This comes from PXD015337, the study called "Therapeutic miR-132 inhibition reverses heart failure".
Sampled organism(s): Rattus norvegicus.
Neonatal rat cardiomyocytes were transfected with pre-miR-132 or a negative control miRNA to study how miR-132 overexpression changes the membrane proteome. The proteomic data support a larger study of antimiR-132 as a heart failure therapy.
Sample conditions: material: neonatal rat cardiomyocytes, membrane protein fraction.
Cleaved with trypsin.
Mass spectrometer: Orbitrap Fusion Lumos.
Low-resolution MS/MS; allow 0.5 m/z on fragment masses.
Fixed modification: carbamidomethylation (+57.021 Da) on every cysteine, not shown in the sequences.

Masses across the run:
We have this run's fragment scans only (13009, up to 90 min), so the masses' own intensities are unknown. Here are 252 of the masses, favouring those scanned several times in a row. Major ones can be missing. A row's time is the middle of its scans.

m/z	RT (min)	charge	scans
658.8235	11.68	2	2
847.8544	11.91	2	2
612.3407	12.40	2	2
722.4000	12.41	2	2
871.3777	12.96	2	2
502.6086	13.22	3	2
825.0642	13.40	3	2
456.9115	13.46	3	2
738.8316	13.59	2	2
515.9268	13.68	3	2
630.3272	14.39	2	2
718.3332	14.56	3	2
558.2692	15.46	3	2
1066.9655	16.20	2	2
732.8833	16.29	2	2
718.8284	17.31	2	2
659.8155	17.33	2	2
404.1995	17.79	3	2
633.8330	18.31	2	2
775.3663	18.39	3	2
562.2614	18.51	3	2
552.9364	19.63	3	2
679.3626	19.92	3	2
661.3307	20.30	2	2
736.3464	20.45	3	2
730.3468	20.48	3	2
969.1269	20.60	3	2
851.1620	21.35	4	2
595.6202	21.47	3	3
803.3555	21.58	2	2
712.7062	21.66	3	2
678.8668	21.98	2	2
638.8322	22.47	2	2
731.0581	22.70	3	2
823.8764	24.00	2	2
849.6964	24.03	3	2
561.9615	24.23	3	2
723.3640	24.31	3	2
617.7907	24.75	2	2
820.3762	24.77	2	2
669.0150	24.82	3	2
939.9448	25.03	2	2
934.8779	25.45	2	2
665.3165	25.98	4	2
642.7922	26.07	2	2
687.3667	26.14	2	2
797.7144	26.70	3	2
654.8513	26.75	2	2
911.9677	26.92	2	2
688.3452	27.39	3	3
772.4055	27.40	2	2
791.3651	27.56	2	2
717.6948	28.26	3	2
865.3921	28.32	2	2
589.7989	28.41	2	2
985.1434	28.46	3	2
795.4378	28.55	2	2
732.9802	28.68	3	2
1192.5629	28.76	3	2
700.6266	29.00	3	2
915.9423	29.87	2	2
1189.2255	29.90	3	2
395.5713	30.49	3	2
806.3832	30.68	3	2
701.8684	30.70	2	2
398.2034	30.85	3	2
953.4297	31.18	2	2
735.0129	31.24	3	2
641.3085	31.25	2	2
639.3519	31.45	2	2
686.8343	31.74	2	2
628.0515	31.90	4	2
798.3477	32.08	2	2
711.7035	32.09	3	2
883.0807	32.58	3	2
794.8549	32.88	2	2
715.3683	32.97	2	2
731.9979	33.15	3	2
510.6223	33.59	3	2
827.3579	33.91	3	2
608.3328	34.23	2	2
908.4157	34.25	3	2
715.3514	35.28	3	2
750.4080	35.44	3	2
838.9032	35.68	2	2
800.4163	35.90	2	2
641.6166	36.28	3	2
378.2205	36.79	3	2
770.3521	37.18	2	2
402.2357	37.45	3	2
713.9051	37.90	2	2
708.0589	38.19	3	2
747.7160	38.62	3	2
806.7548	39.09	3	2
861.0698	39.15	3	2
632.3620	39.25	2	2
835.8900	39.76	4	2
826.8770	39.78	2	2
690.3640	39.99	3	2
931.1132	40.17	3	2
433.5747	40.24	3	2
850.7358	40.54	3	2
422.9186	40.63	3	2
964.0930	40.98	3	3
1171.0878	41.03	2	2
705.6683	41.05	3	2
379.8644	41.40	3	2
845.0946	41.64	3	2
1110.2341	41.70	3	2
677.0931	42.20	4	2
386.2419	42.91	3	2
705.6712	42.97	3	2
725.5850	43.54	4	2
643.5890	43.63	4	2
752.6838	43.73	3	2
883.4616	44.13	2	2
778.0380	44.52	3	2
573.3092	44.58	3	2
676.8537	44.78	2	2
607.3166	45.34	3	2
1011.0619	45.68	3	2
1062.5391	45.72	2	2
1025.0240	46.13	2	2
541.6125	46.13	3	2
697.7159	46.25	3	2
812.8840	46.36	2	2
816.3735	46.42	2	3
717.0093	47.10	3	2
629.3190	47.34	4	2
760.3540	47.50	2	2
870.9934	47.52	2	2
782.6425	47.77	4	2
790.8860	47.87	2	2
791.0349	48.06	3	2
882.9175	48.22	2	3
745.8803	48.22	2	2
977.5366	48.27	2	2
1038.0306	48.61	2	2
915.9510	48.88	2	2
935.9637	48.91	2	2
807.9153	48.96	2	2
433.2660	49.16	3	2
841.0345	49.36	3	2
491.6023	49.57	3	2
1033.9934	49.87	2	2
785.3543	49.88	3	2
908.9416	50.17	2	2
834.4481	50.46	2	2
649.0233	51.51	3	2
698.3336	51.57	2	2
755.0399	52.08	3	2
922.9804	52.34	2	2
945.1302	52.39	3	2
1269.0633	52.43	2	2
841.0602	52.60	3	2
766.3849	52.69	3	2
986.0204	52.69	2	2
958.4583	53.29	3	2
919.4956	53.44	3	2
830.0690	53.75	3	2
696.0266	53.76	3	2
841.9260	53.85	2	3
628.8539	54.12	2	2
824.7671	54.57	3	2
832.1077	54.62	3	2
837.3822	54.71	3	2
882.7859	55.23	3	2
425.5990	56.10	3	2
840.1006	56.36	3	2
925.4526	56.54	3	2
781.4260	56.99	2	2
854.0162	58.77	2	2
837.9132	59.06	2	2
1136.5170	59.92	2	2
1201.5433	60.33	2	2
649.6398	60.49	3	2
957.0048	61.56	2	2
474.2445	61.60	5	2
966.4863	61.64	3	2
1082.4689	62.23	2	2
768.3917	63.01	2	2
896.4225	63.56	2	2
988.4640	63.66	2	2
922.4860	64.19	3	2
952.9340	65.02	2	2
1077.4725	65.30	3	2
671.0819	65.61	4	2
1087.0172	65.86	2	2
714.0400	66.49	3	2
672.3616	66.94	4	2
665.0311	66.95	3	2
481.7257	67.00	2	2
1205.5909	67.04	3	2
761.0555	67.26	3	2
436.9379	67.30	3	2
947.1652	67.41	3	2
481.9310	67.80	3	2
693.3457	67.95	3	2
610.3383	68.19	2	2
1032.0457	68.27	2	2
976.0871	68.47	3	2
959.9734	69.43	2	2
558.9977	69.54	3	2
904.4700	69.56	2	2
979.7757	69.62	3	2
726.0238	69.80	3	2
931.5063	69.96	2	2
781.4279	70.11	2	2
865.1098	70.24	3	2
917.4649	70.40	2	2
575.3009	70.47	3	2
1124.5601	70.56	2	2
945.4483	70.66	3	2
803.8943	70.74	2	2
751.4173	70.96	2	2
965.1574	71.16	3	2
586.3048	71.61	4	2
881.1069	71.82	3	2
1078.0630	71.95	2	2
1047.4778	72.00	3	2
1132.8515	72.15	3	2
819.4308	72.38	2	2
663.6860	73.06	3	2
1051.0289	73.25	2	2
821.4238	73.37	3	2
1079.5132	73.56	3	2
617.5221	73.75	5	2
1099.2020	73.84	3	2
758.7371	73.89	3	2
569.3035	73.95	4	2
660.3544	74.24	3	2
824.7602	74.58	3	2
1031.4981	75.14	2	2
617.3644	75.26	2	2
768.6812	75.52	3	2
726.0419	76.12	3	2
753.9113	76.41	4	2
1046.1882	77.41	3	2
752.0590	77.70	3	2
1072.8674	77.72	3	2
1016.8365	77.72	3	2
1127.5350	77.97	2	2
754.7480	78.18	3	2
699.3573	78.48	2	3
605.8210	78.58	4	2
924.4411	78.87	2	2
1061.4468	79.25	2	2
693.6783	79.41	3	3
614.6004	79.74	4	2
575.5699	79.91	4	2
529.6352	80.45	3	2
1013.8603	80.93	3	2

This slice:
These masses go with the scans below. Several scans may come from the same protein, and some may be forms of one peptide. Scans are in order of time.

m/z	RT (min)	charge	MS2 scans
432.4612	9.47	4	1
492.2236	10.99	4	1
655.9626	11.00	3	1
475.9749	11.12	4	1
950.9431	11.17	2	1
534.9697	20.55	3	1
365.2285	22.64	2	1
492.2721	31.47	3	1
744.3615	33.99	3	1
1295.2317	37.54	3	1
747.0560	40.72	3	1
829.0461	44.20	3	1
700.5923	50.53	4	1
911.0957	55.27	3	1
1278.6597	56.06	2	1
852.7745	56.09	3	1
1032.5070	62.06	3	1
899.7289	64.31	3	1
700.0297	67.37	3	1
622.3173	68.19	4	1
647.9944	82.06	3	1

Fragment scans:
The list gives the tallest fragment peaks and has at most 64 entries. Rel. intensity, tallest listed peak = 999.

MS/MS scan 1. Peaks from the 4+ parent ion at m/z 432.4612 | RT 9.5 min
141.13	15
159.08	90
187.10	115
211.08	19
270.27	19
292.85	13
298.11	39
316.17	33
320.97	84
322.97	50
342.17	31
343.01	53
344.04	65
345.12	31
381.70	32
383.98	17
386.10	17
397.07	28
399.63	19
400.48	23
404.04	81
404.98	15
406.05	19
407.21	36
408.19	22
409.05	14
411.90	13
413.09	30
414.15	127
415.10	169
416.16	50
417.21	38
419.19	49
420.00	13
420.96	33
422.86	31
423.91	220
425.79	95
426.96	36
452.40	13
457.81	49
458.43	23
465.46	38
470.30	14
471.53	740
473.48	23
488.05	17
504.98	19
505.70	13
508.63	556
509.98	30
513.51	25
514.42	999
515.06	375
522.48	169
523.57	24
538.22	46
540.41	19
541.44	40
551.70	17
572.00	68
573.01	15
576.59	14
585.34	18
Peaks accounted for: {"457.81": "y8++", "522.48": "y9++ +E", "471.53": "y13+++", "514.42": "y14+++ +E", "187.10": "b2 +DA", "316.17": "b3 +E", "508.63": "b10++", "298.11": "b3-H2O", "413.09": "b4-H2O", "159.08": "a2", "414.15": "y11+++ or b4-NH3"}
Candidate: DAEDGPVEDSKPKPSR - 99%

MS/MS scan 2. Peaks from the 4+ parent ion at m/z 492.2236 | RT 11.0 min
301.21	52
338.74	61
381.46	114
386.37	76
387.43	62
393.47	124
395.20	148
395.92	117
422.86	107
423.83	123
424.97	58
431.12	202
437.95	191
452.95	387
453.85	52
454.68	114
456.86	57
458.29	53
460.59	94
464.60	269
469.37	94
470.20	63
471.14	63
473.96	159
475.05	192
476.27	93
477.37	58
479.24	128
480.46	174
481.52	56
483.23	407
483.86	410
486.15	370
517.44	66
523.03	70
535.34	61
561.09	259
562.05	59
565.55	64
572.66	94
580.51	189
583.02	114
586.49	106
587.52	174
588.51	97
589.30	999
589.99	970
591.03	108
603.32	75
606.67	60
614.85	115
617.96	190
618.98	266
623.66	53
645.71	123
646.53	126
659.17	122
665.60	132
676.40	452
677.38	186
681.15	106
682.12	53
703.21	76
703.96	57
Peaks accounted for: {"452.95": "y7++", "517.44": "y8++ +E", "589.30": "y10++ +GS", "645.71": "y11++ +L", "676.40": "b6", "423.83": "b8++ +LG", "561.09": "y9++ or b5", "580.51": "b11++ or y10-H2O++", "677.38": "b6 13C"}
Candidate: TTETQDLGSEPHPTHCR - 90%

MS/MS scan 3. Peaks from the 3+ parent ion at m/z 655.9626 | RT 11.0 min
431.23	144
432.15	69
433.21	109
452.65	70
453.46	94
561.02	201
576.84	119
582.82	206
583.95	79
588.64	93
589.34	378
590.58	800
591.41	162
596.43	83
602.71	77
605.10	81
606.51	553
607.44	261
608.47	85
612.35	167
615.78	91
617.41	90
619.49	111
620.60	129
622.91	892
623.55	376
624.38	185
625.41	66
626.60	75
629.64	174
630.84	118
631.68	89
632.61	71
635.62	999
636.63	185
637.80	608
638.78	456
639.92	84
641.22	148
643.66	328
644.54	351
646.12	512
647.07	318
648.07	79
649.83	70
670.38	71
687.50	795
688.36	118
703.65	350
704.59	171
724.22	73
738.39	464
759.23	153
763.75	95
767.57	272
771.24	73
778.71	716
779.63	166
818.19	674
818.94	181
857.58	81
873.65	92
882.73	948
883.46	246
Same neutral mass as scan 2, in a different charge state and at about the same time. The peaks in common include that scan's y7++, y10++ and y11++.
Peaks accounted for: {"670.38": "y5", "452.65": "y7++ +PH", "589.34": "y10++ +GSE", "646.12": "y11++ +L", "703.65": "y12++ +D", "767.57": "y13++ +Q", "818.19": "y14++ +T", "882.73": "y15++ +E", "433.21": "b4", "561.02": "y9++ or b5"}
Candidate: TTETQDLGSEPHPTHCR - 99%

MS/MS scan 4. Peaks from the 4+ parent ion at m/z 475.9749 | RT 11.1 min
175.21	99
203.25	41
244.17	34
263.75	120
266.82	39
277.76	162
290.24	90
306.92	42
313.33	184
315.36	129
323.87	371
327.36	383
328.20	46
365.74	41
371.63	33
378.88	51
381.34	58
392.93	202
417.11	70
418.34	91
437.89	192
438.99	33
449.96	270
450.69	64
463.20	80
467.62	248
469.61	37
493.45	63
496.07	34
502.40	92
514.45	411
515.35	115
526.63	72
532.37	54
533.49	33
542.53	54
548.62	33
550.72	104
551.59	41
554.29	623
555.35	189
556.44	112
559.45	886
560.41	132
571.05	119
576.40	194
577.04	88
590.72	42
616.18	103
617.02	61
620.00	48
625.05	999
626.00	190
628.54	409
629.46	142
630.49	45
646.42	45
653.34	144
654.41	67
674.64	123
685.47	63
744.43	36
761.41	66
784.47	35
Peaks accounted for: {"175.21": "y1 +R", "290.24": "y2 +D", "418.34": "y3 +K", "532.37": "y4 +N", "646.42": "y5 +N", "323.87": "y5++", "761.41": "y6 +D", "437.89": "y7++ +I", "502.40": "y8++ +E", "559.45": "y9++ +N", "625.05": "y10++ +M", "674.64": "y11++ +V", "554.29": "b4", "277.76": "b4++", "653.34": "b5 +V", "327.36": "b5++", "784.47": "b6 +M", "392.93": "b6++", "514.45": "b8++ +NE", "571.05": "b9++ +I", "628.54": "b10++ +D", "685.47": "b11++ +N", "576.40": "b14+++ +NKD", "449.96": "b7++ or y11+++", "555.35": "b4 13C", "654.41": "b5 13C"}
Candidate: MREHVMNEIDNNKDR - 99%

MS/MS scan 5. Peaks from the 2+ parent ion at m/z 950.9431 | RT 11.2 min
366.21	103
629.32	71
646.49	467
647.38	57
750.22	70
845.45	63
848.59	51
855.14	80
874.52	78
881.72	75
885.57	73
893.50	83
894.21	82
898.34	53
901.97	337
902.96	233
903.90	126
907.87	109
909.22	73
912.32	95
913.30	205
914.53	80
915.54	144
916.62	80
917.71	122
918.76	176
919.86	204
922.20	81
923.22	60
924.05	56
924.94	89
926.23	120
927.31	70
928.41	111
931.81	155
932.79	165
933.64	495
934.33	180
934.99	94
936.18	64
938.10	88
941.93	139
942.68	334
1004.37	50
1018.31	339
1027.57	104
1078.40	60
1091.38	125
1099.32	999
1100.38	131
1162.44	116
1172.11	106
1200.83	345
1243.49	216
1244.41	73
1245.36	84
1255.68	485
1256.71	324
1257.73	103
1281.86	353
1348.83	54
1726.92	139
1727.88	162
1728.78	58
Peaks accounted for: {"646.49": "y5", "874.52": "y7 +ID", "885.57": "y14++", "898.34": "b7", "1027.57": "b8 +E", "1255.68": "b10 +ID", "1726.92": "b14", "629.32": "y5-NH3", "941.93": "parent-H2O++", "647.38": "y5 13C", "1256.71": "b10 13C", "1727.88": "b14 13C"}
Candidate: MREHVMNEIDNNKDR - 90%

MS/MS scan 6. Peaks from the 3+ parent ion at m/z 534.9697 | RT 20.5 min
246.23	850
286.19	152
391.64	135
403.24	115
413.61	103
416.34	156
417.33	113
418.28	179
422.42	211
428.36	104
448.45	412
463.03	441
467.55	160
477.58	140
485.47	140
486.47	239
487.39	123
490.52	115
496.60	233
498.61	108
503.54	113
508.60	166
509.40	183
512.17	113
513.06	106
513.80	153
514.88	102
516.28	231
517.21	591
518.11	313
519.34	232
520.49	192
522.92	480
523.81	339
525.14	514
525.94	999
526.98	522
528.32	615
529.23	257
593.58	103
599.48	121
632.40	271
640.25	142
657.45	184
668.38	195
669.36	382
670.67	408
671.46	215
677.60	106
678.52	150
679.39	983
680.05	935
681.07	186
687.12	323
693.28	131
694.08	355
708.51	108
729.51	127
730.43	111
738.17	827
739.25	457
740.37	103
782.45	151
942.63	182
Peaks accounted for: {"246.23": "y2 +AR", "418.28": "y4 +GD", "632.40": "y6 +TI", "599.48": "y11++", "738.17": "y13++ +NY", "422.42": "b7++", "593.58": "b10++ +QTI", "679.39": "b12++ +GD", "516.28": "b4-H2O"}
Candidate: KNYKPVLQTIGDAR - 99%

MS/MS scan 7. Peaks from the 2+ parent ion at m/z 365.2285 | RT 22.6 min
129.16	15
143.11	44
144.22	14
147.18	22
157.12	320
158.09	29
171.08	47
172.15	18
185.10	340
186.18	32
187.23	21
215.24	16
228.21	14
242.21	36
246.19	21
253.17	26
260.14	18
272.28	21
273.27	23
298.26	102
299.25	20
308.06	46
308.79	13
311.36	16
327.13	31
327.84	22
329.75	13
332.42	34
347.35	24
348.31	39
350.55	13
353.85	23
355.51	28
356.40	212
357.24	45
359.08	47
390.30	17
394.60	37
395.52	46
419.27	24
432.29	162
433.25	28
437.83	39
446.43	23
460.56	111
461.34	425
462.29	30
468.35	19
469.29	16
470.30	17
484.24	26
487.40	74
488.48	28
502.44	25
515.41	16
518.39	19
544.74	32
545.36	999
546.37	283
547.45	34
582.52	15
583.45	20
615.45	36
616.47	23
Peaks accounted for: {"147.18": "y1 +K", "246.19": "y2 +V", "432.29": "y4 +GE", "545.36": "y5 +L", "185.10": "b2 +AI", "298.26": "b3 +L", "484.24": "b5 +GE", "583.45": "b6 +V", "157.12": "a2", "356.40": "parent-H2O++", "433.25": "y4 13C", "546.37": "y5 13C"}
Candidate: AILGEVK - 85%; or another sequence or form - 15%

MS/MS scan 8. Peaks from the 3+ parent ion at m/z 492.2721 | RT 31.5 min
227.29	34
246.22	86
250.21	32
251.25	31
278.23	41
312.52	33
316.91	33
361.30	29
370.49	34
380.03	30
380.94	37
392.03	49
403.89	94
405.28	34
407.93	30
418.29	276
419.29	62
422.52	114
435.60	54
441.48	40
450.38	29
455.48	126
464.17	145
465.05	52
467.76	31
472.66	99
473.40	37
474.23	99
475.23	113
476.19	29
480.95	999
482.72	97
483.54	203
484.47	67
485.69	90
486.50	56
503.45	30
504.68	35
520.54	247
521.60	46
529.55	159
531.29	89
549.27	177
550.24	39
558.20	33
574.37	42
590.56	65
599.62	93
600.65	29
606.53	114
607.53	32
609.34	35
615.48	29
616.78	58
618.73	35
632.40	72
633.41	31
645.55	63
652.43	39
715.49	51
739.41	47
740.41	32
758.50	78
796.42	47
Against scan 6, the neutral mass is about 128.09 Da lighter. Shared peaks include that scan's y2, y4, y6 and y11++. Shifted by that mass, divided by the ion's charge: scan 6's b10++ to 529.55 (b9++ here).
Peaks accounted for: {"246.22": "y2 +AR", "361.30": "y3 +D", "418.29": "y4 +G", "531.29": "y5 +I", "632.40": "y6 +T", "599.62": "y11++", "278.23": "b2 +NY", "503.45": "b4 +KP", "715.49": "b6 +VL", "422.52": "b7++ +Q", "472.66": "b8++ +T", "529.55": "b9++ +I", "520.54": "b9-H2O++", "606.53": "b11-H2O++", "250.21": "a2", "475.23": "a4", "419.29": "y4 13C", "633.41": "y6 13C"}
Candidate: NYKPVLQTIGDAR - 99%

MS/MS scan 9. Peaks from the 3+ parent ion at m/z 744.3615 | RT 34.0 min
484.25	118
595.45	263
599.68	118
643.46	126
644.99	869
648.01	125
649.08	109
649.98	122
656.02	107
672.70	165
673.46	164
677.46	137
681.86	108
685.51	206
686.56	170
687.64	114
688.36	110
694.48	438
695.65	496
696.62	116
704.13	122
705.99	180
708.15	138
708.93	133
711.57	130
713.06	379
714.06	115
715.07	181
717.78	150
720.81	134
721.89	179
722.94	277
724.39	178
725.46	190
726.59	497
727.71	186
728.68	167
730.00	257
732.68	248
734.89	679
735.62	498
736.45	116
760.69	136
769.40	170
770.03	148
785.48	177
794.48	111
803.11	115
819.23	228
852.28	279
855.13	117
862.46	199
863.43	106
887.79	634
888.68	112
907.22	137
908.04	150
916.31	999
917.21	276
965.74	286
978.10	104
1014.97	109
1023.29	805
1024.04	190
Peaks accounted for: {"862.46": "y8", "730.00": "y14++", "794.48": "y15++ +E", "887.79": "y17++ +GE", "916.31": "y18++ +G", "965.74": "y19++ +V", "1023.29": "y20++ +D", "649.98": "b13++", "685.51": "b14++ +A", "785.48": "b16++ or y15-H2O++", "863.43": "y8 13C"}
Candidate: SVDVGGEEPKDQGAISESELGK - 90%

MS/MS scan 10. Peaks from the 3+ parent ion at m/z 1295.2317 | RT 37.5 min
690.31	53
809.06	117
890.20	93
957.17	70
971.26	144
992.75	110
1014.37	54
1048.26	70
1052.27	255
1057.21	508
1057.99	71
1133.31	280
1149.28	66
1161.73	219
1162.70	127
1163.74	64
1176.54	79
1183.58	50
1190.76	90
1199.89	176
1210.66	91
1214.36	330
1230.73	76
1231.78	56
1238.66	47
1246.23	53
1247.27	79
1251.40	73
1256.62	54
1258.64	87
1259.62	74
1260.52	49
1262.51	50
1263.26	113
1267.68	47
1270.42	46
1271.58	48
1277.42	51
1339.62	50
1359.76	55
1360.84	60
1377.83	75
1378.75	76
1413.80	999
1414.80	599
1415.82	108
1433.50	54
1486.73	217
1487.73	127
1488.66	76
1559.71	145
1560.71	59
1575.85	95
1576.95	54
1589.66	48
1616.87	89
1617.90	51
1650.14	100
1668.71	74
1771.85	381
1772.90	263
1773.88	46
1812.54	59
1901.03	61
Peaks accounted for: {"1377.83": "y24++", "809.06": "b16++", "1559.71": "b30++", "1238.66": "y22-H2O++", "971.26": "b10-NH3", "1616.87": "b16 or b31++"}
Candidate: ASVSSPSEQDAAEMPELLENSGVEEEDGDDDYVELK - 60%; or another sequence or form - 40%

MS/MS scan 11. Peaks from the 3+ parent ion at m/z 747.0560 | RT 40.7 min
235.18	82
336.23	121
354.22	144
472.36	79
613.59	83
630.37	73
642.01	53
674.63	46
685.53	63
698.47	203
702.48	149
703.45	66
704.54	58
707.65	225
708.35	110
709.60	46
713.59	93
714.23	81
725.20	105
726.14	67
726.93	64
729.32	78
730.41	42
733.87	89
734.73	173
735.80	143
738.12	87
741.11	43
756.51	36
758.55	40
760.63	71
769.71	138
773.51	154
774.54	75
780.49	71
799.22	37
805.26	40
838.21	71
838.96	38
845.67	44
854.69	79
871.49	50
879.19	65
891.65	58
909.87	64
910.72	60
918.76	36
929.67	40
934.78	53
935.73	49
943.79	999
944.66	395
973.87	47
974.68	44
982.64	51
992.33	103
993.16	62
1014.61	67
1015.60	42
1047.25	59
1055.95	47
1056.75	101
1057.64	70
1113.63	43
Peaks accounted for: {"354.22": "y3 +PHT", "630.37": "y5 +FE", "758.55": "y6 +K", "871.49": "y7 +L", "613.59": "y11++", "642.01": "y12++ +G", "733.87": "y14++ +PS", "769.71": "y15++ +A", "918.76": "y18++ +QGI", "702.48": "b6", "773.51": "b7 +A", "1014.61": "b10 +PSG", "879.19": "b17++", "943.79": "b18++ +E", "992.33": "b19++ +P", "707.65": "b20+++ +H", "336.23": "y3-H2O", "725.20": "y14-H2O++", "756.51": "b7-NH3", "703.45": "b6 13C", "774.54": "b7 13C", "1015.60": "b10 13C"}
Candidate: KFQQGIAPSGPAGELKFEPHT - 99%

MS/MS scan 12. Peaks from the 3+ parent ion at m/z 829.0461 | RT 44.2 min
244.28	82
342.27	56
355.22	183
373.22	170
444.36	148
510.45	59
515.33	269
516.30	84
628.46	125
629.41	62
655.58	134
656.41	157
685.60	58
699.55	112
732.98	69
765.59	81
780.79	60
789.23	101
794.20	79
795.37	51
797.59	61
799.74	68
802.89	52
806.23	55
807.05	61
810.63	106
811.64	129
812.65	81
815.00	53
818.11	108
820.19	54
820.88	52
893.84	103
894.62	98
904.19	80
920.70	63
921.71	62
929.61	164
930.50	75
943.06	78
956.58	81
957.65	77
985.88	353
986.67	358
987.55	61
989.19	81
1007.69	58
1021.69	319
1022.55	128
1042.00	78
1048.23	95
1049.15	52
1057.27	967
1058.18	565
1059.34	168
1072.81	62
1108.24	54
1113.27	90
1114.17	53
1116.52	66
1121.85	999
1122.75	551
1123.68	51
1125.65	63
Peaks accounted for: {"244.28": "y2 +PK", "373.22": "y3 +E", "444.36": "y4 +A", "515.33": "y5 +A", "628.46": "y6 +L", "699.55": "y7 +A", "956.58": "y9 +EQ", "1116.52": "y10 +C", "1108.24": "y20++", "342.27": "b4", "510.45": "b6 +PA", "1125.65": "b11", "685.60": "b13++ +DE", "765.59": "b14++ +C", "893.84": "b16++ +EQ", "929.61": "b17++ +A", "985.88": "b18++ +L", "1021.69": "b19++ +A", "1057.27": "b20++ +A", "1121.85": "b21++ +E", "355.22": "y3-H2O", "820.88": "b15-H2O++", "1048.23": "b20-H2O++", "516.30": "y5 13C", "629.41": "y6 13C"}
Candidate: KAAAPAPEEEMDECEQALAAEPK - 99%

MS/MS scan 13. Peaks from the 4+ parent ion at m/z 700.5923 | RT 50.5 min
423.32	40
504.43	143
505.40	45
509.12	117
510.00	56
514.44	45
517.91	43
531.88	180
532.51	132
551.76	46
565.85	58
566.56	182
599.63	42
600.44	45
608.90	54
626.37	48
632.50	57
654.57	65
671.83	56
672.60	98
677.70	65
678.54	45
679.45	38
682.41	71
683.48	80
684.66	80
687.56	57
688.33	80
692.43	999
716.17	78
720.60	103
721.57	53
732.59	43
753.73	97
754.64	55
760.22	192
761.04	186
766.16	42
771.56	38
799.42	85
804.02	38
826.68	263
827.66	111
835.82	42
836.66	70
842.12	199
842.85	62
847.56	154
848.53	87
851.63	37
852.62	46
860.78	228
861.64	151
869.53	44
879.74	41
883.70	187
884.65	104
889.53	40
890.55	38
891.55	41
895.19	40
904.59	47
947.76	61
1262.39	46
Peaks accounted for: {"504.43": "y4", "732.59": "y6 +LD", "847.56": "y7 +D", "531.88": "y9++ +SK", "720.60": "y12++ +TFE", "826.68": "y14++ +PD", "883.70": "y15++ +N", "947.76": "y16++ +Q", "753.73": "y19+++ +LNH", "799.42": "y20+++ +H", "869.53": "b14++", "505.40": "y4 13C", "848.53": "y7 13C"}
Candidate: QFEHLNHQNPDTFESKDLDMLIK - 99%

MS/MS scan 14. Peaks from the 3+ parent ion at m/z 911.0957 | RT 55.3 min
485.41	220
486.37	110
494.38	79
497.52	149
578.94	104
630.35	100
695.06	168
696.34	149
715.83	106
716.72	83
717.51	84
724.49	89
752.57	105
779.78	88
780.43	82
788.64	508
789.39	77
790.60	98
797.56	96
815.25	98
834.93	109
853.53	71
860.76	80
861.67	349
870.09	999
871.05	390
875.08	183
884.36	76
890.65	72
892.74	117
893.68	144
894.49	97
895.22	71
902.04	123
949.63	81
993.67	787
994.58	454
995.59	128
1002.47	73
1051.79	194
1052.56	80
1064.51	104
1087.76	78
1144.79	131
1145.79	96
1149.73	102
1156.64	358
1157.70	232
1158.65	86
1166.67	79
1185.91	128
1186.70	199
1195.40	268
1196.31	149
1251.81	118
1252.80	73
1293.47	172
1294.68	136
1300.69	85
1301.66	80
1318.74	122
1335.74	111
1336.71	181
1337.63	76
Peaks accounted for: {"494.38": "y4", "797.56": "y7 +ESS", "993.67": "y9 +PV", "497.52": "y9++", "1156.64": "y10 +Y", "578.94": "y10++", "1051.79": "y18++", "1144.79": "y20++ +GE", "1195.40": "y21++ +T", "1251.81": "y22++ +I", "630.35": "b6", "1186.70": "b11", "1300.69": "b12 +N", "724.49": "b13++ +F", "788.64": "b14++ +Q", "870.09": "b15++ +Y", "1293.47": "b23++", "994.58": "y9 13C", "1157.70": "y10 13C", "1301.66": "b12 13C"}
Candidate: NDITGEPKDSENFQYPVESSLAYK - 99%

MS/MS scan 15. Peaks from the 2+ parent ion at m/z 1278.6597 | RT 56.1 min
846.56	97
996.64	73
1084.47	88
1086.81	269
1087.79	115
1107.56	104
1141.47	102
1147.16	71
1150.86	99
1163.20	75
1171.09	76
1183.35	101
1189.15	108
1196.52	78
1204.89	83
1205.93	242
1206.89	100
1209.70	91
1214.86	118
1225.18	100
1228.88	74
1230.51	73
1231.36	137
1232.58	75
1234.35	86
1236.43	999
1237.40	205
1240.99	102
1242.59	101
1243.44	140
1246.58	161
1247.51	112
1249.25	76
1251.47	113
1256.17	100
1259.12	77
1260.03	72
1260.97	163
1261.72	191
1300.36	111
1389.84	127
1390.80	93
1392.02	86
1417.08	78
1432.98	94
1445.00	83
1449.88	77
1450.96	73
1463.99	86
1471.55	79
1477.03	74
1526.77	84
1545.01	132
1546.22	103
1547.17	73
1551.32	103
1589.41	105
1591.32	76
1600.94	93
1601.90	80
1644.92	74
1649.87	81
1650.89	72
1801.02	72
Peaks accounted for: {"1107.56": "y9", "1236.43": "y10 +E", "1463.99": "y12 +NL", "1600.94": "y13 +H", "1801.02": "y15 +SI", "1243.44": "y20++", "1449.88": "b12", "1649.87": "b14 +AE", "1237.40": "y10 13C", "1450.96": "b12 13C", "1601.90": "y13 13C", "1650.89": "b14 13C"}
Candidate: AKELWQSIHNLEAEKFDLQEK - 90%

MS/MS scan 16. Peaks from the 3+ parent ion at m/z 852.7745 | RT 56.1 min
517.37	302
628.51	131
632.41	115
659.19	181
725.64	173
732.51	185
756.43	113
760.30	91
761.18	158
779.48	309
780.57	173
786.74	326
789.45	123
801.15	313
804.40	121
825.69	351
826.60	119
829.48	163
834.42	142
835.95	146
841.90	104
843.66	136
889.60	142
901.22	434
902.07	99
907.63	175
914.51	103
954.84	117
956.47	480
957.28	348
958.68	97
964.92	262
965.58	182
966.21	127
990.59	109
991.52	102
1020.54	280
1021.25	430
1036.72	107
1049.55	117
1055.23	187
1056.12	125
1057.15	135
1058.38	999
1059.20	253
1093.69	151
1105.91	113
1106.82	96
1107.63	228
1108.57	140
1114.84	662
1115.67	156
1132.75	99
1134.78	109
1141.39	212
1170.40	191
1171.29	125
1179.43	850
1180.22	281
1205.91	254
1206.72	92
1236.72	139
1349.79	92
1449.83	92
The same neutral mass as scan 15, at another charge and at about the same time. Recurring here: scan 15's b12, y9 and y10.
Peaks accounted for: {"517.37": "y4", "632.41": "y5 +D", "779.48": "y6 +F", "907.63": "y7 +K", "1036.72": "y8 +E", "1107.63": "y9 +A", "1236.72": "y10 +E", "1349.79": "y11 +L", "732.51": "y12++ +N", "801.15": "y13++ +H", "901.22": "y15++ +SI", "1058.38": "y17++ +WQ", "1114.84": "y18++ +L", "1179.43": "y19++ +E", "786.74": "y19+++", "829.48": "y20+++ +K", "628.51": "b5", "756.43": "b6 +Q", "956.47": "b8 +SI", "1093.69": "b9 +H", "1449.83": "b12 +NLE", "725.64": "b12++", "825.69": "b14++ +AE", "1020.54": "b17++ +KFD", "1141.39": "b19++ +LQ", "1205.91": "b20++ +E", "761.18": "b13++ or b19+++", "889.60": "b15++ or y7-H2O", "780.57": "y6 13C", "957.28": "b8 13C", "1108.57": "y9 13C"}
Candidate: AKELWQSIHNLEAEKFDLQEK - 99%

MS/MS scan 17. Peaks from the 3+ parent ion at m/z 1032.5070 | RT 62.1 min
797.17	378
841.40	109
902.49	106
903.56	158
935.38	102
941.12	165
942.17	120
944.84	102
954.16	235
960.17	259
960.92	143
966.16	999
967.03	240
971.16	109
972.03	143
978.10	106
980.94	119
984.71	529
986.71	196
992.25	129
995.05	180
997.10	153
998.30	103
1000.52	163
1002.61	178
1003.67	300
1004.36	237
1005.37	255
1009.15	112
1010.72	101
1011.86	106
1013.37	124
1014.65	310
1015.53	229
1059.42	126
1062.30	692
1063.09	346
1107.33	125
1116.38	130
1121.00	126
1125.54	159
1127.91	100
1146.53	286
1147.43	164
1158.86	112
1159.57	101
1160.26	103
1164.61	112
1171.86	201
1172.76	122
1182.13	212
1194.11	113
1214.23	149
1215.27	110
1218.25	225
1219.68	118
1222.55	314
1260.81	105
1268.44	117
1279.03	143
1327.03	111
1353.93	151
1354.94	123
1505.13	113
Peaks accounted for: {"1062.30": "y9", "1121.00": "y20++", "1171.86": "y21++ +T", "1222.55": "y22++ +T", "966.16": "y26+++", "903.56": "b17++", "1268.44": "b23++", "1146.53": "b11 or b21++"}
Candidate: LSPELLTTGSFETKDVSDIEEDKDGIEK - 90%

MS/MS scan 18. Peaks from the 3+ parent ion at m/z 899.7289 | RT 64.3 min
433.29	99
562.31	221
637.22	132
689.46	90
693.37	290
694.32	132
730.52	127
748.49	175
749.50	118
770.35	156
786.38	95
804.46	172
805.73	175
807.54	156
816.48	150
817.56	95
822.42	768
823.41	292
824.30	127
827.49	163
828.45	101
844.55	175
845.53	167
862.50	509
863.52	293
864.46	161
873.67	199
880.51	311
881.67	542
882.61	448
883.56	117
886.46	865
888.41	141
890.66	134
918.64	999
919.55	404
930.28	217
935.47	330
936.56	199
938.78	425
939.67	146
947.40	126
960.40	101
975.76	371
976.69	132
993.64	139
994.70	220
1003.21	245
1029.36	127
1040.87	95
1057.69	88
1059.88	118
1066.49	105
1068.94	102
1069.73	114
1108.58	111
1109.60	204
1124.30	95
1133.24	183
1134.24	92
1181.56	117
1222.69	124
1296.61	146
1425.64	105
Peaks accounted for: {"433.29": "y3 +EER", "562.31": "y4 +E", "693.37": "y5 +M", "822.42": "y6 +E", "935.47": "y7 +I", "1066.49": "y8 +M", "1181.56": "y9 +D", "1296.61": "y10 +D", "1425.64": "y11 +E", "918.64": "y15++", "975.76": "y16++ +N", "748.49": "b6", "862.50": "b7 +N", "637.22": "b11++", "816.48": "b14++ +EDD", "881.67": "b15++ +M", "938.78": "b16++ +I", "1003.21": "b17++ +E", "1133.24": "b19++ +ME", "730.52": "b6-H2O", "844.55": "b7-H2O", "807.54": "b14-H2O++", "694.32": "y5 13C", "823.41": "y6 13C", "863.52": "b7 13C", "936.56": "y7 13C"}
Candidate: ELDKVYNPQNAEDDMIEMEEER - 99%

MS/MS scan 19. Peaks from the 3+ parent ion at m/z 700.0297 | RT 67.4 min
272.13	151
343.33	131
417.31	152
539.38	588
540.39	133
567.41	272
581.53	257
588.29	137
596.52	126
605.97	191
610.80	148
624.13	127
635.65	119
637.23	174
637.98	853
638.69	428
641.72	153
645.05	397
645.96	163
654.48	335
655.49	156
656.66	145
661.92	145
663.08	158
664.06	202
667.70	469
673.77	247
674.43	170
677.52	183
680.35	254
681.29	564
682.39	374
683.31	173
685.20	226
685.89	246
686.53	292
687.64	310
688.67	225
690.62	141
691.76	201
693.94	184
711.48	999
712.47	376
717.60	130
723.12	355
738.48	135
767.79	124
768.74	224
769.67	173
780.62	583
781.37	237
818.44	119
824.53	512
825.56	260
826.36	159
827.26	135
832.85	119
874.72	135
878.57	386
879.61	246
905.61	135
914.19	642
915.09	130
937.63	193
Peaks accounted for: {"272.13": "y2 +PR", "343.33": "y3 +A", "539.38": "y5 +PV", "654.48": "y6 +D", "711.48": "y7 +G", "824.53": "y8 +L", "937.63": "y9 +L", "667.70": "y12++ +NPW", "717.60": "y13++ +V", "581.53": "b9++", "637.98": "b10++ +L", "723.12": "b12++ +LG", "780.62": "b13++ +D", "914.19": "b16++ +PVA", "878.57": "b15++ or b7", "540.39": "y5 13C", "655.49": "y6 13C", "712.47": "y7 13C", "825.56": "y8 13C"}
Candidate: TRYEDVNPWLLGDPVAPR - 99%

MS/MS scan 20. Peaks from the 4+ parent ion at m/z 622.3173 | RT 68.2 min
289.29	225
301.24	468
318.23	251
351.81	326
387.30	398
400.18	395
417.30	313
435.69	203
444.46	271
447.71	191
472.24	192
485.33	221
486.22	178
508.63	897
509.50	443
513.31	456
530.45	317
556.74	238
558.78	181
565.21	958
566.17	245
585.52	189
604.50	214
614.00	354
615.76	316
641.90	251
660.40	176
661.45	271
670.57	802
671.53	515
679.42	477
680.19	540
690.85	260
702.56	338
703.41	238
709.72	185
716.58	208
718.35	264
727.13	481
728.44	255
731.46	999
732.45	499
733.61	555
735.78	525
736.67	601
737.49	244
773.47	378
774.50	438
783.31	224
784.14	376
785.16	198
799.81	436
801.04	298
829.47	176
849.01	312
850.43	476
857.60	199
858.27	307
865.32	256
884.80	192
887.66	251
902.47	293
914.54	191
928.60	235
Peaks accounted for: {"289.29": "y2 +NR", "565.21": "y4 +FE", "702.56": "y5 +H", "902.47": "y7 +EA", "615.76": "y10++ +TLI", "679.42": "y11++ +Q", "417.30": "b3 +RME", "660.40": "b5 +KD", "887.66": "b7 +LN", "444.46": "b7++", "680.19": "b11++", "736.67": "b12++ +L", "387.30": "b6++ or y6++", "773.47": "y6 or b6", "857.60": "y14++ or b14++", "566.17": "y4 13C"}
Candidate: RMEKDLNELQTLIEAHFENR - 99%

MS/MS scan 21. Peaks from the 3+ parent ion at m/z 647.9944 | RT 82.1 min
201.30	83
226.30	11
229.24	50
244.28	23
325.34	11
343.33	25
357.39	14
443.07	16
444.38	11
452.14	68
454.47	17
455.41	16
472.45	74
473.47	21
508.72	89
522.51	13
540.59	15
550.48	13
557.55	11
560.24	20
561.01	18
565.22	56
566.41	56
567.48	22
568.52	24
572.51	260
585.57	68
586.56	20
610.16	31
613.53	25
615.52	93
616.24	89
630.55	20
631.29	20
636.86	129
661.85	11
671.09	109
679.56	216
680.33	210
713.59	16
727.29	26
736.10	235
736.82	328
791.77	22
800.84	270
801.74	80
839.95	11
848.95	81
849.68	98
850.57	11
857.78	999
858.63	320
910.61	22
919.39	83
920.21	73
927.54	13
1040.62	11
Against scan 20, this peptide measures about 544.28 Da lighter. Recurring here: that scan's y10++ and y11++. Shifted by that mass: scan 20's b7 to 343.33 (b3 here).
Peaks accounted for: {"452.14": "y7++", "508.72": "y8++ +I", "615.52": "y10++ +TL", "679.56": "y11++ +Q", "736.10": "y12++ +L", "800.84": "y13++ +E", "857.78": "y14++ +N", "229.24": "b2 +DL", "343.33": "b3 +N", "472.45": "b4 +E", "791.77": "y13-H2O++", "568.52": "b5-NH3", "910.61": "b8-NH3", "201.30": "a2", "473.47": "b4 13C"}
Candidate: DLNELQTLIEAHFENR - 99%

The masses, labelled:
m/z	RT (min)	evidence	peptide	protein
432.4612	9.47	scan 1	DAEDGPVEDSKPKPSR	Tnnt2
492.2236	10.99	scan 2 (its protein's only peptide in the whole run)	TTETQDLGSEPHPTHCR	Smpd2 (rests on one peptide)
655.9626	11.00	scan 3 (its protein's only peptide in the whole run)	TTETQDLGSEPHPTHCR	Smpd2 (rests on one peptide)
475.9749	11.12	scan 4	MREHVMNEIDNNKDR	Nucb2
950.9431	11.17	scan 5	MREHVMNEIDNNKDR	Nucb2
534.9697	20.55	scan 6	KNYKPVLQTIGDAR	Nceh1
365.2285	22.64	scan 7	AILGEVK	Eef1g
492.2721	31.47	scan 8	NYKPVLQTIGDAR	Nceh1
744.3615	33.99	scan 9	SVDVGGEEPKDQGAISESELGK	Nasp
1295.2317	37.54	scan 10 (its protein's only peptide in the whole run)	ASVSSPSEQDAAEMPELLENSGVEEEDGDDDYVELK (uncertain)	Lrba, if the peptide is right (rests on one peptide)
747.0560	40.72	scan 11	KFQQGIAPSGPAGELKFEPHT	Nucb2
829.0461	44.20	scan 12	KAAAPAPEEEMDECEQALAAEPK	Eef1g
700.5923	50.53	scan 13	QFEHLNHQNPDTFESKDLDMLIK	Nucb2
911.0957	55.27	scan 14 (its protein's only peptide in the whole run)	NDITGEPKDSENFQYPVESSLAYK	Nqo1 (rests on one peptide)
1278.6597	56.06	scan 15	AKELWQSIHNLEAEKFDLQEK	Tnnt2
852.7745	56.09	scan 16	AKELWQSIHNLEAEKFDLQEK	Tnnt2
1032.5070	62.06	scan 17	LSPELLTTGSFETKDVSDIEEDKDGIEK	Hk2
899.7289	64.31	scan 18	ELDKVYNPQNAEDDMIEMEEER	Nucb2
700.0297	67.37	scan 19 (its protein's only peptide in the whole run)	TRYEDVNPWLLGDPVAPR	Minpp1 (rests on one peptide)
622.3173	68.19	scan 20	RMEKDLNELQTLIEAHFENR	Tnnt2
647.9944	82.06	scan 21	DLNELQTLIEAHFENR	Tnnt2

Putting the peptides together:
- Scans 1, 15, 16, 20 and 21: 4 peptides of Troponin T, cardiac muscle (Tnnt2, P50753). These scans cover residues 65-80, 106-125 and 244-264 of its 299 residues.
- Scans 4, 5, 11, 13 and 18: 4 peptides of Nucleobindin-2 (Nucb2, Q9JI85). These scans cover residues 138-160, 273-294, 297-311 and 400-420 of its 420 residues.
- Scans 6 and 8: 2 peptides of Neutral cholesterol ester hydrolase 1 (Nceh1, B2GV54). These scans cover residues 298-311 of its 408 residues.
- Scans 7 and 12: 2 peptides of Elongation factor 1-gamma (Eef1g, Q68FR6). These scans cover residues 202-208 and 253-275 of its 437 residues.